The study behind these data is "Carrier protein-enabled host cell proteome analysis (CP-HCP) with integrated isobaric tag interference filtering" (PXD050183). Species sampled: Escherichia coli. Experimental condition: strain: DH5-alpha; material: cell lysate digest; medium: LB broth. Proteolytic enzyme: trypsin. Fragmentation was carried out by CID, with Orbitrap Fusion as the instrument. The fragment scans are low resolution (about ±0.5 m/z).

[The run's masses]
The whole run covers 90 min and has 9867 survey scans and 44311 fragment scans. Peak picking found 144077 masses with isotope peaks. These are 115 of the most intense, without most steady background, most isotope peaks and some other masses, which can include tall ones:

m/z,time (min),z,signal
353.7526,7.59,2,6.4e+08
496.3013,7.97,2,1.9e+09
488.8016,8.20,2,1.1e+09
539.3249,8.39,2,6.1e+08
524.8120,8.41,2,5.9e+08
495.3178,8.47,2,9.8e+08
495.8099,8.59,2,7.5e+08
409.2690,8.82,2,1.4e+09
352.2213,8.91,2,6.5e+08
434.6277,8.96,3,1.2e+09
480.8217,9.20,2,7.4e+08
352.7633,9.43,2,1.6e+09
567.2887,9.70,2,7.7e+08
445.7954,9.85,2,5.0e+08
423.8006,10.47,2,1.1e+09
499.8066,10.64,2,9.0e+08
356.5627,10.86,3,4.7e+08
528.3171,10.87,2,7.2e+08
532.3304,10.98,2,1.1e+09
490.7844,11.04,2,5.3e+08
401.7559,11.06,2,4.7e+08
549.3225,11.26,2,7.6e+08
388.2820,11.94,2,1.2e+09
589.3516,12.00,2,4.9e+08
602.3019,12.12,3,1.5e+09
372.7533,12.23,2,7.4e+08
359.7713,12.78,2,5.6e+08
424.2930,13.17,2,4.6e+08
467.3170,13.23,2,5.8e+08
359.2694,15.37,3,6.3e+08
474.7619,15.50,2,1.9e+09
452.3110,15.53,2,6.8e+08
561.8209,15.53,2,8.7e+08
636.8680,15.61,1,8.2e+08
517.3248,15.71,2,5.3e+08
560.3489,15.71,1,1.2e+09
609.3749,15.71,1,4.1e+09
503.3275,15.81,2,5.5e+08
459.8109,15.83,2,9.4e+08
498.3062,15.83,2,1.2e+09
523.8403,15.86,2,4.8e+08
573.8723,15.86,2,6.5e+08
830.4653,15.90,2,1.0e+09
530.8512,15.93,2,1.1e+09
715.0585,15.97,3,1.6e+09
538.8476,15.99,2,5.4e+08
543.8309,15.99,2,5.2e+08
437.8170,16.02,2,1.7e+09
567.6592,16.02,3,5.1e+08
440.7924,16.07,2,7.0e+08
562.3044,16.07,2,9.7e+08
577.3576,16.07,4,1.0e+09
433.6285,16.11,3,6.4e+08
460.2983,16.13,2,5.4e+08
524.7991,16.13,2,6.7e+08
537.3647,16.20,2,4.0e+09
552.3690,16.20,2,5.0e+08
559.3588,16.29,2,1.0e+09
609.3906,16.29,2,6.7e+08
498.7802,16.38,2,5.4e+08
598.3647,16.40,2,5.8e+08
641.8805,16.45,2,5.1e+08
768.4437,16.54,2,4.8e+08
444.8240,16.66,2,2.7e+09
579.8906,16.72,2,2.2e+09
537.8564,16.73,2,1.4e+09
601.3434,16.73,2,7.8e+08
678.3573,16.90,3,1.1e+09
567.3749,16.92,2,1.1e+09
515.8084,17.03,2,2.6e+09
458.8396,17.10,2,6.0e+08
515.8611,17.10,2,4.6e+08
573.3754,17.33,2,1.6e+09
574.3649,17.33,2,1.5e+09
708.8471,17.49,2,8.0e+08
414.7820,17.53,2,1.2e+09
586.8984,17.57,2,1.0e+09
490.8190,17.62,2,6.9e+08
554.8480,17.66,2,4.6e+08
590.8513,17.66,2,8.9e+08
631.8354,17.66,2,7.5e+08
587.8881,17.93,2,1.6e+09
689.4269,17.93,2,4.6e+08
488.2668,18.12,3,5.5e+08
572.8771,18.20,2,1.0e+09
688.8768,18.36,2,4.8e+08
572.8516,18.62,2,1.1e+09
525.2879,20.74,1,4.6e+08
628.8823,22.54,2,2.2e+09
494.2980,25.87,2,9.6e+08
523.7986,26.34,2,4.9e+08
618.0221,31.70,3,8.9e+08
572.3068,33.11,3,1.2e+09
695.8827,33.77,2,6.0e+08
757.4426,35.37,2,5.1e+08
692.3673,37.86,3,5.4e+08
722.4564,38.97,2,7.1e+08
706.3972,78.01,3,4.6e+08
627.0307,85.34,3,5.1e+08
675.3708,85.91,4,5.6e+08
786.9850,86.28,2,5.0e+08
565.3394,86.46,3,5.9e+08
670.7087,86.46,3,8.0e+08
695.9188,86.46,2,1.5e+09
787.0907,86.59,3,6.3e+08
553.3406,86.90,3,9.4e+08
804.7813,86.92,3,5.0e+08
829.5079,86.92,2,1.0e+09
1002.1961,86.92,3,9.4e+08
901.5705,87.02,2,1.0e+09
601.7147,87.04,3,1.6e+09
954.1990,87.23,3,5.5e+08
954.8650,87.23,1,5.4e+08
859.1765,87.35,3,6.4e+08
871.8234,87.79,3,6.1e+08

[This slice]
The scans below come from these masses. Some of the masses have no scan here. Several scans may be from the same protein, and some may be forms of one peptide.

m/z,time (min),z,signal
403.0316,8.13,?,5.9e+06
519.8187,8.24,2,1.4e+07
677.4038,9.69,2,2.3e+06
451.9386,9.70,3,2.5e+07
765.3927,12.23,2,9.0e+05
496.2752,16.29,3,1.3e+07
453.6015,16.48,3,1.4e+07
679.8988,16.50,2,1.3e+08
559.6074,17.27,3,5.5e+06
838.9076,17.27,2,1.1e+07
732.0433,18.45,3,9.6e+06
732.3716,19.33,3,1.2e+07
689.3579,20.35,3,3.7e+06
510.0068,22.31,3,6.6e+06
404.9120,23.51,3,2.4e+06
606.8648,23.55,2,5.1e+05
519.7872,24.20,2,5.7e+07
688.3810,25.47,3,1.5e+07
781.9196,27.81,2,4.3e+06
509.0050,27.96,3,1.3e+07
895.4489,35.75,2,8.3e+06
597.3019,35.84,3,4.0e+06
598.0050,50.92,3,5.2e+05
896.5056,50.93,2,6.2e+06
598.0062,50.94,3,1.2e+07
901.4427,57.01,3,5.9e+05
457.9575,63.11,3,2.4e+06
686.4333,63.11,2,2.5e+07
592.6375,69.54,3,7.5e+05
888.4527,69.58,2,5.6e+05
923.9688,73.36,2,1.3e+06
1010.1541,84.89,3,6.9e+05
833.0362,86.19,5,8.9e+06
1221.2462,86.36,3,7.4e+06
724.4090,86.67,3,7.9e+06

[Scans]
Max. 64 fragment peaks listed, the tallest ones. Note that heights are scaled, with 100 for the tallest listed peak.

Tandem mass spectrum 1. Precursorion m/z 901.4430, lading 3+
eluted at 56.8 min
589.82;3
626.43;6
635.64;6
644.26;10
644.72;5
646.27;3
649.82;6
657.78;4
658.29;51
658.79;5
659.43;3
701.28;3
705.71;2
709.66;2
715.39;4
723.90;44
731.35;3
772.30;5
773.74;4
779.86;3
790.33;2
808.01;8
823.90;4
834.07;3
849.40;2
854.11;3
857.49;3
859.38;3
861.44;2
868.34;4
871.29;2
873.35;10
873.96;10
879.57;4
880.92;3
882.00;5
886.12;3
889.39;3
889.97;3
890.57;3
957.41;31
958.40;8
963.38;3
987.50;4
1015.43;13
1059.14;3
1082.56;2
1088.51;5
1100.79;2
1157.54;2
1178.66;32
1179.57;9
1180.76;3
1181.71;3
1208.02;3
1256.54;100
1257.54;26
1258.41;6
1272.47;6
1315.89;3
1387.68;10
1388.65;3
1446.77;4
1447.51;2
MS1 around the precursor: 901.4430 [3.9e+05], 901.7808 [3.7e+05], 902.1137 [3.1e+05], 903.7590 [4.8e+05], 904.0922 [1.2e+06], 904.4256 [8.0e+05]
Sequence: [+229.1629]-ITTLNENYHMPAMPEGAEEGIR, 0.99
Peak identities: y17+++ at 644.26; b4 or b9++ at 658.29; b10++ at 723.90; y7 at 731.35; b12++ at 808.01; b13++ at 873.35; y9 at 957.41; y9 isotope at 958.40; b7 at 1015.43; y10 at 1088.51; b8 at 1178.66; b20++ at 1208.02; y12 at 1256.54; y12 isotope at 1257.54; y13 at 1387.68; y13 isotope at 1388.65; b10 at 1446.77

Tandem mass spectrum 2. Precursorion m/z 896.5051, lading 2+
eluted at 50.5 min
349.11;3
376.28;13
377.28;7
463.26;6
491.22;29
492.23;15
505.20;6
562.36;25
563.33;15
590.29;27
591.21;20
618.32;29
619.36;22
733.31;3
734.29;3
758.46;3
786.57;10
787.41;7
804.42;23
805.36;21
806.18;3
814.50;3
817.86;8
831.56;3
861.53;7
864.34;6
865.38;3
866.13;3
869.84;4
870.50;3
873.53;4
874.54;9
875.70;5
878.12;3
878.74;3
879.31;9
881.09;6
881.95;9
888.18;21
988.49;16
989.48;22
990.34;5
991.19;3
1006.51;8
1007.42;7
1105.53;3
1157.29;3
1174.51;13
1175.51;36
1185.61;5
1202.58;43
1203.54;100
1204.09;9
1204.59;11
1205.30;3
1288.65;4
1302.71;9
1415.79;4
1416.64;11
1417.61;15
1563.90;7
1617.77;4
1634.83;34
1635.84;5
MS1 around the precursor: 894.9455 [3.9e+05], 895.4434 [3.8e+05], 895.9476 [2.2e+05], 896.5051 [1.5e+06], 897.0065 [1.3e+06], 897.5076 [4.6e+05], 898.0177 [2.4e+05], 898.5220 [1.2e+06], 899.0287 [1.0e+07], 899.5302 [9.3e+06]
Sequence: [+229.1629]-FNVPVSDADIEK[+229.1629], 0.99
Peak identities: a1 at 349.11; y1 at 376.28; a2 at 463.26; b2 at 491.22; y2 at 505.20; a3 at 562.36; b3 at 590.29; y3 at 618.32; y4 at 733.31; a5 at 758.46; y5 at 804.42; b6 at 873.53; b7 at 988.49; y7-NH3 at 989.48; y7-NH3 isotope at 990.34; y7 at 1006.51; y8 at 1105.53; b9 at 1174.51; y9-NH3 at 1185.61; y9 at 1202.58; y11 at 1415.79; b11 at 1416.64

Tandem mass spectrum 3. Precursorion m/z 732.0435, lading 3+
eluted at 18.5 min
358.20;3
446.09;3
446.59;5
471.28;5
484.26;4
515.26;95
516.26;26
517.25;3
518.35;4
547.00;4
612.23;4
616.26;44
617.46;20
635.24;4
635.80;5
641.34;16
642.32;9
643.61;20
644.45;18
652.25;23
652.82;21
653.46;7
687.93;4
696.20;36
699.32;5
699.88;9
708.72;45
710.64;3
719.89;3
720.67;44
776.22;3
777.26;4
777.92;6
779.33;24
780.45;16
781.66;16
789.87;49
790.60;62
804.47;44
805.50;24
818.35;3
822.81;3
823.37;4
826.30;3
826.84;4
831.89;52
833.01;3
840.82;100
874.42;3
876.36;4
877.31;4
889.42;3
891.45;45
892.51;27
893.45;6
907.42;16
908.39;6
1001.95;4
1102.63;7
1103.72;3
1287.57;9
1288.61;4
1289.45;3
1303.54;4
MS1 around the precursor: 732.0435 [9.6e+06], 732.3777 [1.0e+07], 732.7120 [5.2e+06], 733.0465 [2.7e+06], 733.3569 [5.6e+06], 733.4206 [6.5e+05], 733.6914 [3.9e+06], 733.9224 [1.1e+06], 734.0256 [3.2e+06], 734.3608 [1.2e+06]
Sequence: [+229.1629]-QIGIYSPNGQQYTPQDR, 0.99
Peak identities: b1 at 358.20; b2 at 471.28; y4 at 515.26; y4 isotope at 516.26; y8++ at 518.35; y5 at 616.26; b4 at 641.34; b4 isotope at 642.32; y11++ at 652.25; y12++ at 696.20; b11-H2O++ at 699.32; b11++ at 708.72; y13++ at 777.26; y6 at 779.33; b12++ at 789.87; b5 at 804.47; b5 isotope at 805.50; b13++ at 840.82; b6-NH3 at 874.42; b6 at 891.45; b6 isotope at 892.51; y7 at 907.42; y7 isotope at 908.39; b8 at 1102.63; b8 isotope at 1103.72; b10 at 1287.57; b10 isotope at 1288.61; y11 at 1303.54

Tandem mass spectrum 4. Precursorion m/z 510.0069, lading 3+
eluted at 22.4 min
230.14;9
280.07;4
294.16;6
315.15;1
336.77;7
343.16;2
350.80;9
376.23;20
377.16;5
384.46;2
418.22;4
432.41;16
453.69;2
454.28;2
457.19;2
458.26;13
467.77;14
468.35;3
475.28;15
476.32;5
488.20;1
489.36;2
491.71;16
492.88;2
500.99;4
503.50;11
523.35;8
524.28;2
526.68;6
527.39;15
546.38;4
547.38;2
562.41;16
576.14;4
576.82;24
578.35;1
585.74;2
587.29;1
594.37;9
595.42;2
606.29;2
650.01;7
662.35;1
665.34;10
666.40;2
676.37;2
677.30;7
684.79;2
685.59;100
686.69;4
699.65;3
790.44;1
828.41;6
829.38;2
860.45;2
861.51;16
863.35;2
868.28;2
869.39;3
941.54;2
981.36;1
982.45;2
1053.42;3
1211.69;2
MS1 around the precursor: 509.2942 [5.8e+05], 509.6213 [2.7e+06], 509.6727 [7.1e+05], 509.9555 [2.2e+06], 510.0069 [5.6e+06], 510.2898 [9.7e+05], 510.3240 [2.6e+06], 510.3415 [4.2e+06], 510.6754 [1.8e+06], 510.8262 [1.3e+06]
Sequence: [+229.1629]-K[+229.1629]IYAAFK[+229.1629], 0.99
Peak identities: b1++ at 294.16; b2++ at 350.80; y1 at 376.23; y1 isotope at 377.16; b3++ at 432.41; b4++ at 467.77; b5++ at 503.50; y2 at 523.35; y2 isotope at 524.28; b6++ at 576.82; y3 at 594.37; y3 isotope at 595.42; y4 at 665.34; y4 isotope at 666.40; y5 at 828.41; y5 isotope at 829.38; y6 at 941.54

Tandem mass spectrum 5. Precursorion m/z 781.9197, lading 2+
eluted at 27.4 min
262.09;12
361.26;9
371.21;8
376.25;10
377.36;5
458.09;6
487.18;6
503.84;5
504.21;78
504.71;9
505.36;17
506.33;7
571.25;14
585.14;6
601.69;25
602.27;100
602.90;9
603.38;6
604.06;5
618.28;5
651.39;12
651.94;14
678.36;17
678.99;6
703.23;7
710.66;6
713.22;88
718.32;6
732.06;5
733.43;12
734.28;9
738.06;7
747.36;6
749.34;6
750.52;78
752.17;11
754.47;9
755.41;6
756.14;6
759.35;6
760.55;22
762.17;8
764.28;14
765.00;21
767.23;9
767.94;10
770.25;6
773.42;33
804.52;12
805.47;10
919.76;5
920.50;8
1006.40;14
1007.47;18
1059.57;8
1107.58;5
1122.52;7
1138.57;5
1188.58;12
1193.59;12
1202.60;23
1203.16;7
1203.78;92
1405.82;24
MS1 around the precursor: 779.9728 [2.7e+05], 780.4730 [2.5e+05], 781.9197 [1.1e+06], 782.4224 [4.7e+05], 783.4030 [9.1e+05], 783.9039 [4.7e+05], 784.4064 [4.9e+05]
Relative to scan 2, the neutral mass is about 229.17 Da lighter. Recurring here: that scan's y1, y3, y4, y5, y7 and y9. Moved by the same mass: scan 2's b2 to 262.09, b3 to 361.26, b7 to 759.35.
Sequence: FNVPVSDADIEK[+229.1629], 0.99
Peak identities: b2 at 262.09; b3 at 361.26; y1 at 376.25; b4 at 458.09; y7++ at 504.21; y9++ at 602.27; y3 at 618.28; y10++ at 651.39; y4 at 733.43; b7 at 759.35; y5 at 804.52; y7 at 1006.40; y9 at 1202.60

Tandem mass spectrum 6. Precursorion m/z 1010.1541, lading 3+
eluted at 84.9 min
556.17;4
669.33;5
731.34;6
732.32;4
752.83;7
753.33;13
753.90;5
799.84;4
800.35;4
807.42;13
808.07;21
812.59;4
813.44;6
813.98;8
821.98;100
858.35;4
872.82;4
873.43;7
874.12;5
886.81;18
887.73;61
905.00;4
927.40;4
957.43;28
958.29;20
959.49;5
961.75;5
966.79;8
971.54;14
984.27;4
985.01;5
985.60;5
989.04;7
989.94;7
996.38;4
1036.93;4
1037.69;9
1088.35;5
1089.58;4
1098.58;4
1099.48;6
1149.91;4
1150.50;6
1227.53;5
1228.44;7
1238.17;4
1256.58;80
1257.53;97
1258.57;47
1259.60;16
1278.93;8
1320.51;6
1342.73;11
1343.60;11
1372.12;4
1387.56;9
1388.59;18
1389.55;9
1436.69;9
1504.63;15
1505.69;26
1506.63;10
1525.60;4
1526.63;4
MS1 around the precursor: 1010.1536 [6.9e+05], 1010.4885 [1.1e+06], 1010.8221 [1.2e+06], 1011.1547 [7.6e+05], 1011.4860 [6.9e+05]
Against scan 1, this peptide measures about 326.13 Da heavier. The peaks in common include scan 1's y7, y9, y10, y12 and y13. Moved by the same mass, divided by the ion's charge: that scan's b8 to 1504.63 (b10 here), b10++ to 886.81 (b12++ here).
Sequence: [+229.1629]-YYITTLNENYHMPAMPEGAEEGIR, 0.99
Peak identities: b2 at 556.17; b3 at 669.33; y7 at 731.34; b12++ at 886.81; y9 at 957.43; y9 isotope at 958.29; y10 at 1088.35; b7 at 1098.58; b8 at 1227.53; y12 at 1256.58; b21++ at 1342.73; y13 at 1387.56; b10 at 1504.63

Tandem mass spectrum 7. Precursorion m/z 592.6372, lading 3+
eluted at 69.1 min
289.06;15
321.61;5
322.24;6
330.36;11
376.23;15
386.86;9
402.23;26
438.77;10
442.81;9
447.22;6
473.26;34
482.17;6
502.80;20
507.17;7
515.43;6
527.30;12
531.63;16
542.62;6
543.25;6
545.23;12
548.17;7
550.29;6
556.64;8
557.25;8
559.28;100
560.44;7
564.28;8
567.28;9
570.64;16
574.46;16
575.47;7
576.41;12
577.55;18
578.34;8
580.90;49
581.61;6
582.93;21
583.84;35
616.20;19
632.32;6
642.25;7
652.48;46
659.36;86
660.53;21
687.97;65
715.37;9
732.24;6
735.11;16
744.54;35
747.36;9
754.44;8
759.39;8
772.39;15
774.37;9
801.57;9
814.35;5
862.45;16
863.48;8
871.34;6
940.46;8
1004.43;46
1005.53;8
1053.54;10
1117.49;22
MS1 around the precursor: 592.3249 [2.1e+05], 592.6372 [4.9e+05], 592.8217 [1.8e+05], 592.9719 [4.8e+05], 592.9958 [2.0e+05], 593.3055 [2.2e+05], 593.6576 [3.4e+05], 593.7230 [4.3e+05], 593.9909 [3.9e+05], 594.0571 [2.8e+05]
Sequence: [+229.1629]-DWTDEQIWALNR, 0.99
Peak identities: y2 at 289.06; y5++ at 330.36; y6++ at 386.86; y3 at 402.23; y4 at 473.26; b6++ at 502.80; y8++ at 515.43; b7-H2O++ at 550.29; b7++ at 559.28; b3 at 632.32; y5-NH3 at 642.25; b8++ at 652.48; y5 at 659.36; y5 isotope at 660.53; b9++ at 687.97; b10++ at 744.54; b4 at 747.36; y6 at 772.39; b11++ at 801.57; b6 at 1004.43; b6 isotope at 1005.53; b7 at 1117.49

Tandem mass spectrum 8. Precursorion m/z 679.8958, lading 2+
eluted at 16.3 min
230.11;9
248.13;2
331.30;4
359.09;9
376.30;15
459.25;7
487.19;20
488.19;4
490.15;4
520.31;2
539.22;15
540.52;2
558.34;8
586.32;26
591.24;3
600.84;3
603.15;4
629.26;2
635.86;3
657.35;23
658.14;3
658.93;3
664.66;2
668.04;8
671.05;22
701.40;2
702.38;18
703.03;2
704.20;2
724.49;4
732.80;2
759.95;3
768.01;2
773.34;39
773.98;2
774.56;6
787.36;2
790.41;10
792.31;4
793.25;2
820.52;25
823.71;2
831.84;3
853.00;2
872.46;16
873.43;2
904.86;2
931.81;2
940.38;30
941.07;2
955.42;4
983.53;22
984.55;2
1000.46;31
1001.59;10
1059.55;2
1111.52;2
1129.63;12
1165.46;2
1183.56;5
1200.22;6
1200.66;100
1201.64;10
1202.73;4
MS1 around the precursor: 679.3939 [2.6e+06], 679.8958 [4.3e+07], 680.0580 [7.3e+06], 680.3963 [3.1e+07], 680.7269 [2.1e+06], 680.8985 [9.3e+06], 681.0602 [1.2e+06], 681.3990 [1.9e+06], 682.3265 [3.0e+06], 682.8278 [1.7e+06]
Sequence: [+229.1629]-EQVAYYK[+229.1629], 0.99
Peak identities: a1 at 331.30; b1 at 359.09; y1 at 376.30; a2 at 459.25; b2 at 487.19; b2 isotope at 488.19; y2 at 539.22; a3 at 558.34; b3 at 586.32; a4 at 629.26; b4 at 657.35; parent-H2O++ at 671.05; y3 at 702.38; y4 at 773.34; b5 at 820.52; y5 at 872.46; y5 isotope at 873.43; a6 at 955.42; b6 at 983.53; b6 isotope at 984.55; y6 at 1000.46; y6 isotope at 1001.59

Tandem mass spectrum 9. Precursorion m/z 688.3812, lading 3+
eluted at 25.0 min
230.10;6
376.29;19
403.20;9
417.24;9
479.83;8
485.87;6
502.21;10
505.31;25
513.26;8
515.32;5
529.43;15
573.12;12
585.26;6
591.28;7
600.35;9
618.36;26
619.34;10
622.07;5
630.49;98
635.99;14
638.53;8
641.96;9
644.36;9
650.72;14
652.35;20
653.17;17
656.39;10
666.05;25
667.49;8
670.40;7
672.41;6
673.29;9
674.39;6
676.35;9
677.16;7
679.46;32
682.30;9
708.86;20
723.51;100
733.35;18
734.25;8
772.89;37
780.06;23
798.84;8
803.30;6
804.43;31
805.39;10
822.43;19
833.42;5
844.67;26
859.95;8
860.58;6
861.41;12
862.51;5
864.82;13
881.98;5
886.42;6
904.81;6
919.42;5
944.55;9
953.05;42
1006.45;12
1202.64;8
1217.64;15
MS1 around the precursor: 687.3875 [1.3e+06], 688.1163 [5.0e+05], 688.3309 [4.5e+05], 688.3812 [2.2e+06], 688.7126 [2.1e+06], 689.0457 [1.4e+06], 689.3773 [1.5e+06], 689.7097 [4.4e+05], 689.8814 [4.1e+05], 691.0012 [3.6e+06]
Against scan 2, this peptide measures about 271.13 Da heavier. Recurring here: that scan's y1, y2, y3, y4, y5, y7 and y9. Moved by the same mass: scan 2's b3 to 861.41 (b5 here).
Sequence: [+229.1629]-DRFNVPVSDADIEK[+229.1629], 0.99
Peak identities: y1 at 376.29; b6++ at 479.83; y2 at 505.31; b7++ at 529.43; b8++ at 573.12; y3-H2O at 600.35; y3 at 618.36; y3 isotope at 619.34; b9++ at 630.49; b10++ at 666.05; parent-H2O+++ at 682.30; y11++ at 708.86; b11++ at 723.51; y4 at 733.35; y4 isotope at 734.25; y12-H2O++ at 772.89; b12++ at 780.06; y5 at 804.43; y5 isotope at 805.39; a5 at 833.42; b13++ at 844.67; y13++ at 859.95; b5 at 861.41; b5 isotope at 862.51; y6 at 919.42; y7 at 1006.45; y9 at 1202.64

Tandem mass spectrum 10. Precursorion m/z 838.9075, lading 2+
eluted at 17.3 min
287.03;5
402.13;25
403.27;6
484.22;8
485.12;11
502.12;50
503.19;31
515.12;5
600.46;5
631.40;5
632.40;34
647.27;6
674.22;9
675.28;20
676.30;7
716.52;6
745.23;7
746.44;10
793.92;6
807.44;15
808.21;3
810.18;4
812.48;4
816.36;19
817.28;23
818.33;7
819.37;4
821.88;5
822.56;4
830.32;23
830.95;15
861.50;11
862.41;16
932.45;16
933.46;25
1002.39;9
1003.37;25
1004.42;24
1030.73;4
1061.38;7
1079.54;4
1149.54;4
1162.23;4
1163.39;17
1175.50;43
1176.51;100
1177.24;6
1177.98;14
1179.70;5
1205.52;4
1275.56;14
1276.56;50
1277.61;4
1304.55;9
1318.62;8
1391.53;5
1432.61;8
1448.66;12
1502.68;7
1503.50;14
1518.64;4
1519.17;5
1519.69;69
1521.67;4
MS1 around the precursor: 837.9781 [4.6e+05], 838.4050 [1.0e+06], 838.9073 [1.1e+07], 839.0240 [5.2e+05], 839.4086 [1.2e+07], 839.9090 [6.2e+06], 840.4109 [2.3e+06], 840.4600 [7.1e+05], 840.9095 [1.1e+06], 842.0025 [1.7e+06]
Sequence: [+229.1629]-GDLC[+57.0215]WAAGDQQAR, 0.99
Peak identities: b1 at 287.03; b2 at 402.13; b2 isotope at 403.27; y4-H2O at 484.22; y4-NH3 at 485.12; y4 at 502.12; b3 at 515.12; a4 at 647.27; y6 at 674.22; b4 at 675.28; b4 isotope at 676.30; y7 at 745.23; y8 at 816.36; b5 at 861.50; b6 at 932.45; y9 at 1002.39; b7 at 1003.37; b9 at 1175.50; y11 at 1275.56; b12 at 1502.68

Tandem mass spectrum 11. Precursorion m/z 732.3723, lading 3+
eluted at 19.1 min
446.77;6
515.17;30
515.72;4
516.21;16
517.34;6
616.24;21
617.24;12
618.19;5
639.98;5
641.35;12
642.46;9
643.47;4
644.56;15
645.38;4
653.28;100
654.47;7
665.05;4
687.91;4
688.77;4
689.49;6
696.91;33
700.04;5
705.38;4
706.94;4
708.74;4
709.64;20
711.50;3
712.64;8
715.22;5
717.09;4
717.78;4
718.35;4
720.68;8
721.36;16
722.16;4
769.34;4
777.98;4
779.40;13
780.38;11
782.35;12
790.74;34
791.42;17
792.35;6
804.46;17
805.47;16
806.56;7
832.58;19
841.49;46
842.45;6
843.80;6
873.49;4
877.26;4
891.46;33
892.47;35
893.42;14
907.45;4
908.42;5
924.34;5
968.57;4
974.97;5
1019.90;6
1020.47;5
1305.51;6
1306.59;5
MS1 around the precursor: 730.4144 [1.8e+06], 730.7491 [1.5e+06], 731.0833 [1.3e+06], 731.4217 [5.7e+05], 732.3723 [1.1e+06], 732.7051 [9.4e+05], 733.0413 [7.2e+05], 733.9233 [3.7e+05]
Against scan 3, this peptide measures about 0.99 Da heavier. Shared peaks include that scan's b4, b5, b6, y4, y5, y6 and y7.
Sequence: [+229.1629]-QIGIYSPN[+0.9840]GQQYTPQDR, 0.50 or [+229.1629]-QIGIYSPNGQQ[+0.9840]YTPQDR, 0.20 or [+229.1629]-QIGIYSPNGQ[+0.9840]QYTPQDR, 0.05 or something else, 0.25
The peaks do not settle the modification site.
Peak identities, taking the likeliest candidate: y4 at 515.17; y5 at 616.24; b4 at 641.35; y11++ at 653.28; y13++ at 777.98; y6 at 779.40; b12++ at 790.74; b5 at 804.46; b6-H2O at 873.49; b6 at 891.46; y7 at 907.45

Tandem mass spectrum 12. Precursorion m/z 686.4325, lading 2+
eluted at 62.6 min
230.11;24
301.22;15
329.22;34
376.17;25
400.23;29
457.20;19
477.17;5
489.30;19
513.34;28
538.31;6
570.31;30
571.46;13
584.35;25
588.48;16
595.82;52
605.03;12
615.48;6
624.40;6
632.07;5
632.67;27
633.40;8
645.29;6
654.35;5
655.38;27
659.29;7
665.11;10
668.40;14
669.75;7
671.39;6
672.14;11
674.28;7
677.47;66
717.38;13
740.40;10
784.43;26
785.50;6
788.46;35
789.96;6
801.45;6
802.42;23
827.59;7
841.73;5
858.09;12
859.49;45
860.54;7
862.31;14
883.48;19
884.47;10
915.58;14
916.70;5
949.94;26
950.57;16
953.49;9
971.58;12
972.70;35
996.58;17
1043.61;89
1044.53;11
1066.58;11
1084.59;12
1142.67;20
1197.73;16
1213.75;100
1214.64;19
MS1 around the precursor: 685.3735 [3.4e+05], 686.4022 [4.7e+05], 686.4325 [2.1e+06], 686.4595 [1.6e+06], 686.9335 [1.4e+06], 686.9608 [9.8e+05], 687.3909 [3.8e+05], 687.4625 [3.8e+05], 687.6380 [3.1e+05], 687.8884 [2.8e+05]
Sequence: [+229.1629]-VQLLGSGSILR, 0.99
Peak identities: a1 at 301.22; b1 at 329.22; b2 at 457.20; b3 at 570.31; b3 isotope at 571.46; a4 at 655.38; y7-H2O at 671.39; parent-H2O++ at 677.47; b5 at 740.40; y8-H2O at 784.43; y8 at 802.42; b6 at 827.59; y9 at 915.58; y9 isotope at 916.70; b8-H2O at 953.49; b8 at 971.58; y10 at 1043.61; y10 isotope at 1044.53; b9-H2O at 1066.58; b9 at 1084.59; b10 at 1197.73

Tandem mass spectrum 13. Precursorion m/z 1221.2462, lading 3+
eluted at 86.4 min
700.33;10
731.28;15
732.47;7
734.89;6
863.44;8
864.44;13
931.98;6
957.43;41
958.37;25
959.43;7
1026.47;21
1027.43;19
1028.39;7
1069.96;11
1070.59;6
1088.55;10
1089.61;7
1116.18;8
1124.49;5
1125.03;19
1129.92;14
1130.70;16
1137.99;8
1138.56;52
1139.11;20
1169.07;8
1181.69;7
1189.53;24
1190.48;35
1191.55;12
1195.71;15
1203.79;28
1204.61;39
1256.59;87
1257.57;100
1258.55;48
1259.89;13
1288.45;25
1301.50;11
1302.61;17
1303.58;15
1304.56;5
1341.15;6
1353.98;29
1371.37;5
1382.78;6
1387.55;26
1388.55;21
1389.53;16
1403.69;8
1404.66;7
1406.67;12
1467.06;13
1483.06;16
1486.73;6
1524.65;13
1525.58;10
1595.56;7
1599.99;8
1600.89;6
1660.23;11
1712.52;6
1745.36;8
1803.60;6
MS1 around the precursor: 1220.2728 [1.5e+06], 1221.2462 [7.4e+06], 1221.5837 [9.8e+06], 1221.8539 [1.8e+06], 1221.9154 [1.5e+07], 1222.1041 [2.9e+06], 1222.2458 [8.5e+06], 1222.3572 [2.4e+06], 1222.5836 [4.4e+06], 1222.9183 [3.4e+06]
Against scan 6, this peptide measures about 633.28 Da heavier. Shared peaks include scan 6's y7, y9, y10, y12 and y13. Moved by the same mass, divided by the ion's charge: that scan's b2 to 1189.53 (b7 here), b3 to 1302.61 (b8 here), b12++ to 1203.79 (b17++ here).
Sequence: [+229.1629]-QENVYYYITTLNENYHMPAMPEGAEEGIR, 0.90
Peak identities: b4 at 700.33; y7 at 731.28; y7 isotope at 732.47; b5 at 863.44; y9 at 957.43; y9 isotope at 958.37; b6 at 1026.47; b15++ at 1069.96; y10 at 1088.55; y10 isotope at 1089.61; y20++ at 1129.92; b16++ at 1137.99; b7 at 1189.53; b17++ at 1203.79; y12 at 1256.59; b8 at 1302.61; b8 isotope at 1303.58; y13 at 1387.55; y13 isotope at 1388.55; b9 at 1403.69; b9 isotope at 1404.66; b10-H2O at 1486.73; y14 at 1524.65; y14 isotope at 1525.58

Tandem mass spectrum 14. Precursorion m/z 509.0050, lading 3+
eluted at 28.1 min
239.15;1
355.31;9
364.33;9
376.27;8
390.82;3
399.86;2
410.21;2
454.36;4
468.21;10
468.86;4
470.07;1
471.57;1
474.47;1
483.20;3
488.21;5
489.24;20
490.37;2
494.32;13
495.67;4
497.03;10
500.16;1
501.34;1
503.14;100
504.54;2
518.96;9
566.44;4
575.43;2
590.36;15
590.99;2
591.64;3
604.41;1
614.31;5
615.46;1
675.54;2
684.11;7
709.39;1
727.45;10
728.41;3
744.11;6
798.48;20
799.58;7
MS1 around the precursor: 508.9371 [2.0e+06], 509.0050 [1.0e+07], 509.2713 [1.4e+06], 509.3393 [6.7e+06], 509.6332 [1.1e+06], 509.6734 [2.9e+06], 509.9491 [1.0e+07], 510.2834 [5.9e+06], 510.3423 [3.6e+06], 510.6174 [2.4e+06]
Sequence: [+229.1629]-ATVILAHTIK[+229.1629], 0.99
Peak identities: b5-H2O++ at 355.31; b5++ or y4++ at 364.33; y1 at 376.27; b7++ at 468.21; b3-H2O at 483.20; y2 at 489.24; y2 isotope at 490.37; b3 at 501.34; parent-H2O+++ at 503.14; b8++ at 518.96; b9-H2O++ at 566.44; b9++ at 575.43; y3 at 590.36; b4 at 614.31; b4 isotope at 615.46; y4 or b5 at 727.45; y5 or b6 at 798.48

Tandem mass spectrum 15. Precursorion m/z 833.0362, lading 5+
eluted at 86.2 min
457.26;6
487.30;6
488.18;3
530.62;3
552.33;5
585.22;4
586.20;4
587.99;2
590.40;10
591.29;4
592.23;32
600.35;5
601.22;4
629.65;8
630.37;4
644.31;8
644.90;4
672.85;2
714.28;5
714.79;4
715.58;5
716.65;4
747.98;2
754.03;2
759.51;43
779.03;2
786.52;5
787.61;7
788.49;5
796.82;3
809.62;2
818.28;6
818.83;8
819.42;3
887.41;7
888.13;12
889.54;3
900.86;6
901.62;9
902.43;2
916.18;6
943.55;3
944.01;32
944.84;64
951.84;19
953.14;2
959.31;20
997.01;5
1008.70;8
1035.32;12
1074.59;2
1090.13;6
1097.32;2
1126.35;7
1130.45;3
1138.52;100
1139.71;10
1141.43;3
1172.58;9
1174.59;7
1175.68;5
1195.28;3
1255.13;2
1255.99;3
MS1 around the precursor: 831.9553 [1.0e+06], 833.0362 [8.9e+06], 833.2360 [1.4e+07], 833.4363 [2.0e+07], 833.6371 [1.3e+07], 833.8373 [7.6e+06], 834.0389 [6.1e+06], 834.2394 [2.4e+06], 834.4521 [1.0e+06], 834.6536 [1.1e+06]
Sequence: [+229.1629]-FNVPVSDADIEK[+229.1629]LPYITFPEGSEEHTYLHAQR, 0.98
Peak identities: b3 at 590.40; b3 isotope at 591.29; b10++ at 644.31; y19+++ at 759.51; b5 at 786.52; b13++ at 944.01; y16++ at 951.84; y22+++ at 959.31; y24+++ at 1035.32; y19++ at 1138.52; b17-H2O++ or b17-NH3++ at 1172.58; b9 at 1174.59; b9 isotope at 1175.68

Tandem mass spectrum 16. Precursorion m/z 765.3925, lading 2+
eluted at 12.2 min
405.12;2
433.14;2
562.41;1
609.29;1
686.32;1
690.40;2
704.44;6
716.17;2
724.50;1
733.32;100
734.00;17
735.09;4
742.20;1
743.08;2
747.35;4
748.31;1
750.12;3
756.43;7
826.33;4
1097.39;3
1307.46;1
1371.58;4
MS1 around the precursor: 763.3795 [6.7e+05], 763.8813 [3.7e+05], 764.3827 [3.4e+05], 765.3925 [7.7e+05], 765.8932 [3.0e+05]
Sequence: [+229.1629]-GYGM[+15.9949]GDAAEGK[+229.1629], 0.90
Peak identities: y2 at 433.14; y3 at 562.41; y5 at 704.44; parent-H2O++ at 756.43; b6 at 826.33; b9 at 1097.39

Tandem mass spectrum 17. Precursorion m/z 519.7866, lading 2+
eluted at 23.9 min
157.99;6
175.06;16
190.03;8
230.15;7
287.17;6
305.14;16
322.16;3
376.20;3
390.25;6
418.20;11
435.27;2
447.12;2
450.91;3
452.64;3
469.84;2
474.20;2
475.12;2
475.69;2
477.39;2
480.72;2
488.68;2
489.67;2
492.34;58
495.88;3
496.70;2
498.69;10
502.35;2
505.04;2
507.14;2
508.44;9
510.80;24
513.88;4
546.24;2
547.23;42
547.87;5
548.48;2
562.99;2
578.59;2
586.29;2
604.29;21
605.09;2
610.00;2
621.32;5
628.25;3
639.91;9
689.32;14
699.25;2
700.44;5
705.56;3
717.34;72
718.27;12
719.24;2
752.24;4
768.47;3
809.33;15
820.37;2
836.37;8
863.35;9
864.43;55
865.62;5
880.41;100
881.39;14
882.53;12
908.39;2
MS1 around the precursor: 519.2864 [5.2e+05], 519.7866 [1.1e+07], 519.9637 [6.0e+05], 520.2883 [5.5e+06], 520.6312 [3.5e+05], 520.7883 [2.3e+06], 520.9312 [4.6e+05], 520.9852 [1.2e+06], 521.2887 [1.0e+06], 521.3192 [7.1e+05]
Sequence: [+229.1629]-GMEGLFR, 0.99
Peak identities: y1-NH3 at 157.99; y1 at 175.06; b1 at 287.17; y2-NH3 at 305.14; y2 at 322.16; a2 at 390.25; b2 at 418.20; y3 at 435.27; y4 at 492.34; parent-H2O++ at 510.80; b3 at 547.23; b4-H2O at 586.29; b4 at 604.29; b4 isotope at 605.09; y5 at 621.32; a5 at 689.32; b5-H2O at 699.25; b5 at 717.34; b5 isotope at 718.27; y6 at 752.24; b6 at 864.43; b6 isotope at 865.62

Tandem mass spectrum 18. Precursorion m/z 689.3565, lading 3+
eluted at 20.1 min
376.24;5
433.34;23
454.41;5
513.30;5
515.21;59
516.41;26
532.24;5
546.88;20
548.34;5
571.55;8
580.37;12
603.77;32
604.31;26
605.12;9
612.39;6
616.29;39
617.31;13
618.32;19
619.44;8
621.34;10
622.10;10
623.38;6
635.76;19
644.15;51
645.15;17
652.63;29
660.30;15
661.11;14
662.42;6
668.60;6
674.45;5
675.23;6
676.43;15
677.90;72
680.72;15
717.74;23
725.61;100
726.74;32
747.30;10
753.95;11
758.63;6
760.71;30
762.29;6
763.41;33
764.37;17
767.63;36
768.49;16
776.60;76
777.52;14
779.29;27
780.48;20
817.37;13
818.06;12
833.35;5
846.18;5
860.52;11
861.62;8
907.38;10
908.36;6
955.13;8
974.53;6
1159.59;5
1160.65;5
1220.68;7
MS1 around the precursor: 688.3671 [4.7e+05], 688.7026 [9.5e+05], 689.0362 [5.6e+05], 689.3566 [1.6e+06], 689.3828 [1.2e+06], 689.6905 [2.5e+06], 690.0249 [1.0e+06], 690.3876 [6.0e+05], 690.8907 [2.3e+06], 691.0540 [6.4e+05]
Compared with scan 3, this peptide measures about 128.06 Da lighter. The peaks in common include that scan's y4, y5, y6, y7 and y11++. Shifted by that mass: that scan's b4 to 513.30 (b3 here), b5 to 676.43 (b4 here), b6 to 763.41 (b5 here), b8 to 974.53 (b7 here), b10 to 1159.59 (b9 here).
Sequence: [+229.1629]-IGIYSPNGQQYTPQDR, 0.99
Peak identities: y7++ at 454.41; b3 at 513.30; y4 at 515.21; y9++ at 546.88; b9++ at 580.37; y10++ at 603.77; y5 at 616.29; y5 isotope at 617.31; b10++ at 644.15; y11++ at 652.63; b4 at 676.43; b11++ at 725.61; y6-NH3 at 762.29; b5 at 763.41; b5 isotope at 764.37; b12-H2O++ at 767.63; b12++ at 776.60; y6 at 779.29; b6 at 860.52; y7 at 907.38; y7 isotope at 908.36; b7 at 974.53; b9 at 1159.59

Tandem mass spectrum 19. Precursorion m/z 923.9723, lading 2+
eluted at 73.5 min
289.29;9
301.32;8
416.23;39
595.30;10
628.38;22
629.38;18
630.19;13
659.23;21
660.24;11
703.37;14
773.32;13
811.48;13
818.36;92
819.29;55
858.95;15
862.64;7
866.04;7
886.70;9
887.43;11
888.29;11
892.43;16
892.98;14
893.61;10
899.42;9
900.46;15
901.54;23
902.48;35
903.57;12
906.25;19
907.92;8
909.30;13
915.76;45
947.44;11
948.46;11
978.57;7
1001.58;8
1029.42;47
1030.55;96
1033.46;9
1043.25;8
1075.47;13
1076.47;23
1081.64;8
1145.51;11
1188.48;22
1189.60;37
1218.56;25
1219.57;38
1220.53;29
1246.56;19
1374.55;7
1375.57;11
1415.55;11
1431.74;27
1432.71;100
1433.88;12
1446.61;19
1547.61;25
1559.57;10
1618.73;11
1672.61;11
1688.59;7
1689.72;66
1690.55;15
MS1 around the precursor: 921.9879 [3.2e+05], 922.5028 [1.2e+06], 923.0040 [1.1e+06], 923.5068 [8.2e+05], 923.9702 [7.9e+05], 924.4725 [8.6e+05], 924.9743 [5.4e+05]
Against scan 7, the neutral mass is about 71.04 Da heavier. Recurring here: scan 7's y2 and y5. Shifted by that mass: that scan's b3 to 703.37 (b4 here), b4 to 818.36 (b5 here), b6 to 1075.47 (b7 here), b7 to 1188.48 (b8 here).
Sequence: [+229.1629]-ADWTDEQIWALNR, 0.99
Peak identities: y2 at 289.29; b1 at 301.32; b2 at 416.23; y5 at 659.23; y5 isotope at 660.24; b4 at 703.37; b5 at 818.36; b5 isotope at 819.29; y7 at 900.46; parent-NH3++ at 915.76; b6 at 947.44; y8 at 1029.42; b7 at 1075.47; b8 at 1188.48; b9 at 1374.55; y11 at 1431.74; b12 at 1672.61

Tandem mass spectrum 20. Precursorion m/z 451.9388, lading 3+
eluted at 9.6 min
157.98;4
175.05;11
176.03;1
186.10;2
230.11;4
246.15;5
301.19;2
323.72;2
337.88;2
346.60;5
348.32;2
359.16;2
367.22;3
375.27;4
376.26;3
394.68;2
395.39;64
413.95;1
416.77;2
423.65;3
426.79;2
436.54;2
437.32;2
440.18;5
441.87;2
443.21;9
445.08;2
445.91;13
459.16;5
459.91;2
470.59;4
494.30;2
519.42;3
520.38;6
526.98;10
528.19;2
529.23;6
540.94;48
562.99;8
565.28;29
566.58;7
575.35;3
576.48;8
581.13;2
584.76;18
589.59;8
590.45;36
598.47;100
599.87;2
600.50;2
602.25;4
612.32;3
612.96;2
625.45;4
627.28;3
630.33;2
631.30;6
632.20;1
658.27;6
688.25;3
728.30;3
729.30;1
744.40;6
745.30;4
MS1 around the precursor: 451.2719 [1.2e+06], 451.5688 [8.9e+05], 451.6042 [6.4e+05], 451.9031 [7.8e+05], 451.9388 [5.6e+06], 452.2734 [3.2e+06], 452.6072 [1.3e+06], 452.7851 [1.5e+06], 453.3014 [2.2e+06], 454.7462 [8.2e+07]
Sequence: [+229.1629]-SK[+229.1629]DGAYVR, 0.99
Peak identities: y1 at 175.05; b3++ at 395.39; y3 at 437.32; parent-H2O+++ at 445.91; y7++ at 519.42; b6++ at 540.94; y5 at 565.28; b7++ at 590.45

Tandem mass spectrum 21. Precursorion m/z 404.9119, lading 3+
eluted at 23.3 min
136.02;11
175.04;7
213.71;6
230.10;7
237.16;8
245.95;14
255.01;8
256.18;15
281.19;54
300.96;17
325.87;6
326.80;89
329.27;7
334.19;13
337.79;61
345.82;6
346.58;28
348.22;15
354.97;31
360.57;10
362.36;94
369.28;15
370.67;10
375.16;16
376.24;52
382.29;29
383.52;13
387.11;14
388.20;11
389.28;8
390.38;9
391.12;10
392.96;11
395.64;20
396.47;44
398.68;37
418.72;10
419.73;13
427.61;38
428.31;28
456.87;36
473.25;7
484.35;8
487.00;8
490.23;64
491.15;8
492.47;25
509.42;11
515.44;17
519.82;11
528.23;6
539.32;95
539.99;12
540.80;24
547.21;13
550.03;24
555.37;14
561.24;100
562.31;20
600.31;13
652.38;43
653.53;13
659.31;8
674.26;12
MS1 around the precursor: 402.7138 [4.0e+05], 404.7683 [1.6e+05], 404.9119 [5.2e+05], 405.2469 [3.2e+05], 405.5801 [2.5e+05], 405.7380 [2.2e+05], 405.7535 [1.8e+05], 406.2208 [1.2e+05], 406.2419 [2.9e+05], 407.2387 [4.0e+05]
Sequence: [+229.1629]-VPIIADEAR, 0.99
Peak identities: y1 at 175.04; b2++ at 213.71; y5++ at 281.19; b4++ at 326.80; b1 at 329.27; y6++ at 337.79; b5++ at 362.36; y3 at 375.16; b6++ at 419.73; y4-NH3 at 473.25; b7++ at 484.35; y4 at 490.23; y4 isotope at 491.15; b8++ at 519.82; b3 at 539.32; y5 at 561.24; y5 isotope at 562.31; b4 at 652.38; b4 isotope at 653.53; y6 at 674.26

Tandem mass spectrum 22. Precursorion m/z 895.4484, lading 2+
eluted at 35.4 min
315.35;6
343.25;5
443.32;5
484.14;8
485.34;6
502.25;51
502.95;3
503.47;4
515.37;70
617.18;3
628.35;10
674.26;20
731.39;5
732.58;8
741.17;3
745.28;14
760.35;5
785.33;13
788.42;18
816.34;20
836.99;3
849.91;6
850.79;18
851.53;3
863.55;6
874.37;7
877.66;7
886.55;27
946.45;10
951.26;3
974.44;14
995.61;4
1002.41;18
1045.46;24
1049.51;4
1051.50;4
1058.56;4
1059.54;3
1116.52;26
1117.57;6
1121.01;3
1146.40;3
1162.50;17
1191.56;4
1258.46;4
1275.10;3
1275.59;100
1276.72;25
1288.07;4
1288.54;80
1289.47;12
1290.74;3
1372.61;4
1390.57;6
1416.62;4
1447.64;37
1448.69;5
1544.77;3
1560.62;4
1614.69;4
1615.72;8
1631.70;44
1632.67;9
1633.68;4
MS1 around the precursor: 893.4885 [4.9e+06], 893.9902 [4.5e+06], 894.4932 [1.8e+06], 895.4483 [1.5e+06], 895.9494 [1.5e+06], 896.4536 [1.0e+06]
Against scan 10, this peptide measures about 113.08 Da heavier. The peaks in common include that scan's y4, y6, y7, y8, y9 and y11. Moved by the same mass: that scan's b2 to 515.37 (b3 here), b3 to 628.35 (b4 here), b4 to 788.42 (b5 here), b5 to 974.44 (b6 here), b6 to 1045.46 (b7 here).
Sequence: [+229.1629]-IGDLC[+57.0215]WAAGDQQAR, 0.99
Peak identities: a1 at 315.35; b1 at 343.25; y4-H2O at 484.14; y4 at 502.25; b3 at 515.37; y5 at 617.18; b4 at 628.35; y6 at 674.26; y7 at 745.28; a5 at 760.35; b5 at 788.42; y8 at 816.34; parent-H2O++ at 886.55; a6 at 946.45; b6 at 974.44; y9 at 1002.41; b7 at 1045.46; b8 at 1116.52; b8 isotope at 1117.57; y10 at 1162.50; y11-NH3 at 1258.46; y11 at 1275.59; y11 isotope at 1276.72; b10 at 1288.54; b10 isotope at 1289.47; y12-H2O at 1372.61; y12 at 1390.57; b11 at 1416.62; y13 at 1447.64; y13 isotope at 1448.69; b12 at 1544.77; b13 at 1615.72

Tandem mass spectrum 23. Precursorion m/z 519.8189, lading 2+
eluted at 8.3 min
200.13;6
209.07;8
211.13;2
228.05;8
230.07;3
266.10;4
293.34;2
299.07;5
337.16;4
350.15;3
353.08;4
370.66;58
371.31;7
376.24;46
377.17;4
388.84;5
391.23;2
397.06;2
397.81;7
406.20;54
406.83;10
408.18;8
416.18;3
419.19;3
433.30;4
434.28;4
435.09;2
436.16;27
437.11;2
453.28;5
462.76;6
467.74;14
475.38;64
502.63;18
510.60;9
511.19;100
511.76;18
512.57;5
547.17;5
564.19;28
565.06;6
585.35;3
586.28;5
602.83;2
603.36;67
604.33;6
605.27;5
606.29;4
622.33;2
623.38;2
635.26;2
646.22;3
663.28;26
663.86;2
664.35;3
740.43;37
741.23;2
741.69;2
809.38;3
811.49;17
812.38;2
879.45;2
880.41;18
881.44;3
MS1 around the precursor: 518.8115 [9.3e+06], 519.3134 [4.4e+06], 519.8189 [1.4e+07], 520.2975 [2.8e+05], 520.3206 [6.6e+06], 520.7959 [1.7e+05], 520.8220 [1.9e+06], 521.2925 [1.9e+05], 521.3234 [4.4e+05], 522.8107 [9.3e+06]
Sequence: NIAHQVK[+229.1629], 0.99
Peak identities: a2 at 200.13; b2-NH3 at 211.13; b2 at 228.05; b3 at 299.07; y4++ at 370.66; y1 at 376.24; y1 isotope at 377.17; y5++ at 406.20; a4 at 408.18; b4-NH3 at 419.19; b4 at 436.16; b4 isotope at 437.11; y6++ at 462.76; y2 at 475.38; parent-H2O++ at 511.19; parent-NH3++ at 511.76; b5-NH3 at 547.17; b5 at 564.19; b5 isotope at 565.06; y3-H2O at 585.35; y3 at 603.36; y3 isotope at 604.33; b6-NH3 at 646.22; b6 at 663.28; y4 at 740.43; y4 isotope at 741.23; y5 at 811.49; y5 isotope at 812.38

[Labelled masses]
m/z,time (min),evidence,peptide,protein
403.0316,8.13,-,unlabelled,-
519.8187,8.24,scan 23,NIAHQVK[+229.1629],aceE
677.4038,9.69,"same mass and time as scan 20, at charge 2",[+229.1629]-SK[+229.1629]DGAYVR,aceE
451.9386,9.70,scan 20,[+229.1629]-SK[+229.1629]DGAYVR,aceE
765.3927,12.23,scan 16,[+229.1629]-GYGM[+15.9949]GDAAEGK[+229.1629],aceE
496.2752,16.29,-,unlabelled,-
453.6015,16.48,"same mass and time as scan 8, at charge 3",[+229.1629]-EQVAYYK[+229.1629],aceE
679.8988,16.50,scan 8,[+229.1629]-EQVAYYK[+229.1629],aceE
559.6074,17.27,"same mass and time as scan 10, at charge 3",[+229.1629]-GDLC[+57.0215]WAAGDQQAR,aceE
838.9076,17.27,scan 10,[+229.1629]-GDLC[+57.0215]WAAGDQQAR,aceE
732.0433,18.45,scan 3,[+229.1629]-QIGIYSPNGQQYTPQDR,aceE
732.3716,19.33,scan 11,[+229.1629]-QIGIYSPN[+0.9840]GQQYTPQDR (uncertain),"aceE, if the peptide is right"
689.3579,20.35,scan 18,[+229.1629]-IGIYSPNGQQYTPQDR,aceE
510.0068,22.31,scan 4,[+229.1629]-K[+229.1629]IYAAFK[+229.1629],aceE
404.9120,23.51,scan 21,[+229.1629]-VPIIADEAR,aceE
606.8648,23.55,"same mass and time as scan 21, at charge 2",[+229.1629]-VPIIADEAR,aceE
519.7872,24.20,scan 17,[+229.1629]-GMEGLFR,aceE
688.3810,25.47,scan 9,[+229.1629]-DRFNVPVSDADIEK[+229.1629],aceE
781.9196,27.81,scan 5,FNVPVSDADIEK[+229.1629],aceE
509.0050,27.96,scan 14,[+229.1629]-ATVILAHTIK[+229.1629],aceE
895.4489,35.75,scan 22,[+229.1629]-IGDLC[+57.0215]WAAGDQQAR,aceE
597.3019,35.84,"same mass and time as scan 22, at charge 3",[+229.1629]-IGDLC[+57.0215]WAAGDQQAR,aceE
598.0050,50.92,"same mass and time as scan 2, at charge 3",[+229.1629]-FNVPVSDADIEK[+229.1629],aceE
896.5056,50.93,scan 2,[+229.1629]-FNVPVSDADIEK[+229.1629],aceE
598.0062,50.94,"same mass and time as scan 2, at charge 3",[+229.1629]-FNVPVSDADIEK[+229.1629],aceE
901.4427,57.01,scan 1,[+229.1629]-ITTLNENYHMPAMPEGAEEGIR,aceE
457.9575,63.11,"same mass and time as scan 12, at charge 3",[+229.1629]-VQLLGSGSILR,aceE
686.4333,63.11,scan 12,[+229.1629]-VQLLGSGSILR,aceE
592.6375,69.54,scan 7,[+229.1629]-DWTDEQIWALNR,aceE
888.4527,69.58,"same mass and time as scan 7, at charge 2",[+229.1629]-DWTDEQIWALNR,aceE
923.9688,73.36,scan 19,[+229.1629]-ADWTDEQIWALNR,aceE
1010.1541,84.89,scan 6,[+229.1629]-YYITTLNENYHMPAMPEGAEEGIR,aceE
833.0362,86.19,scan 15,[+229.1629]-FNVPVSDADIEK[+229.1629]LPYITFPEGSEEHTYLHAQR,aceE
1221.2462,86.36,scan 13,[+229.1629]-QENVYYYITTLNENYHMPAMPEGAEEGIR,aceE
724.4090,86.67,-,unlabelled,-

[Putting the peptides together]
- Scans 1, 2, 3, 4, 5, 6, 7, 8, 9, 10, 12, 13, 14, 15, 16, 17, 18, 19, 20, 21, 22 and 23: 21 peptides of Pyruvate dehydrogenase E1 component (aceE, P0AFG9). These scans cover residues 328-335, 350-362, 369-375, 384-411, 423-456, 517-525, 528-558, 608-621, 683-711 and 727-737 of its 887 residues. Scan 11 may belong here too.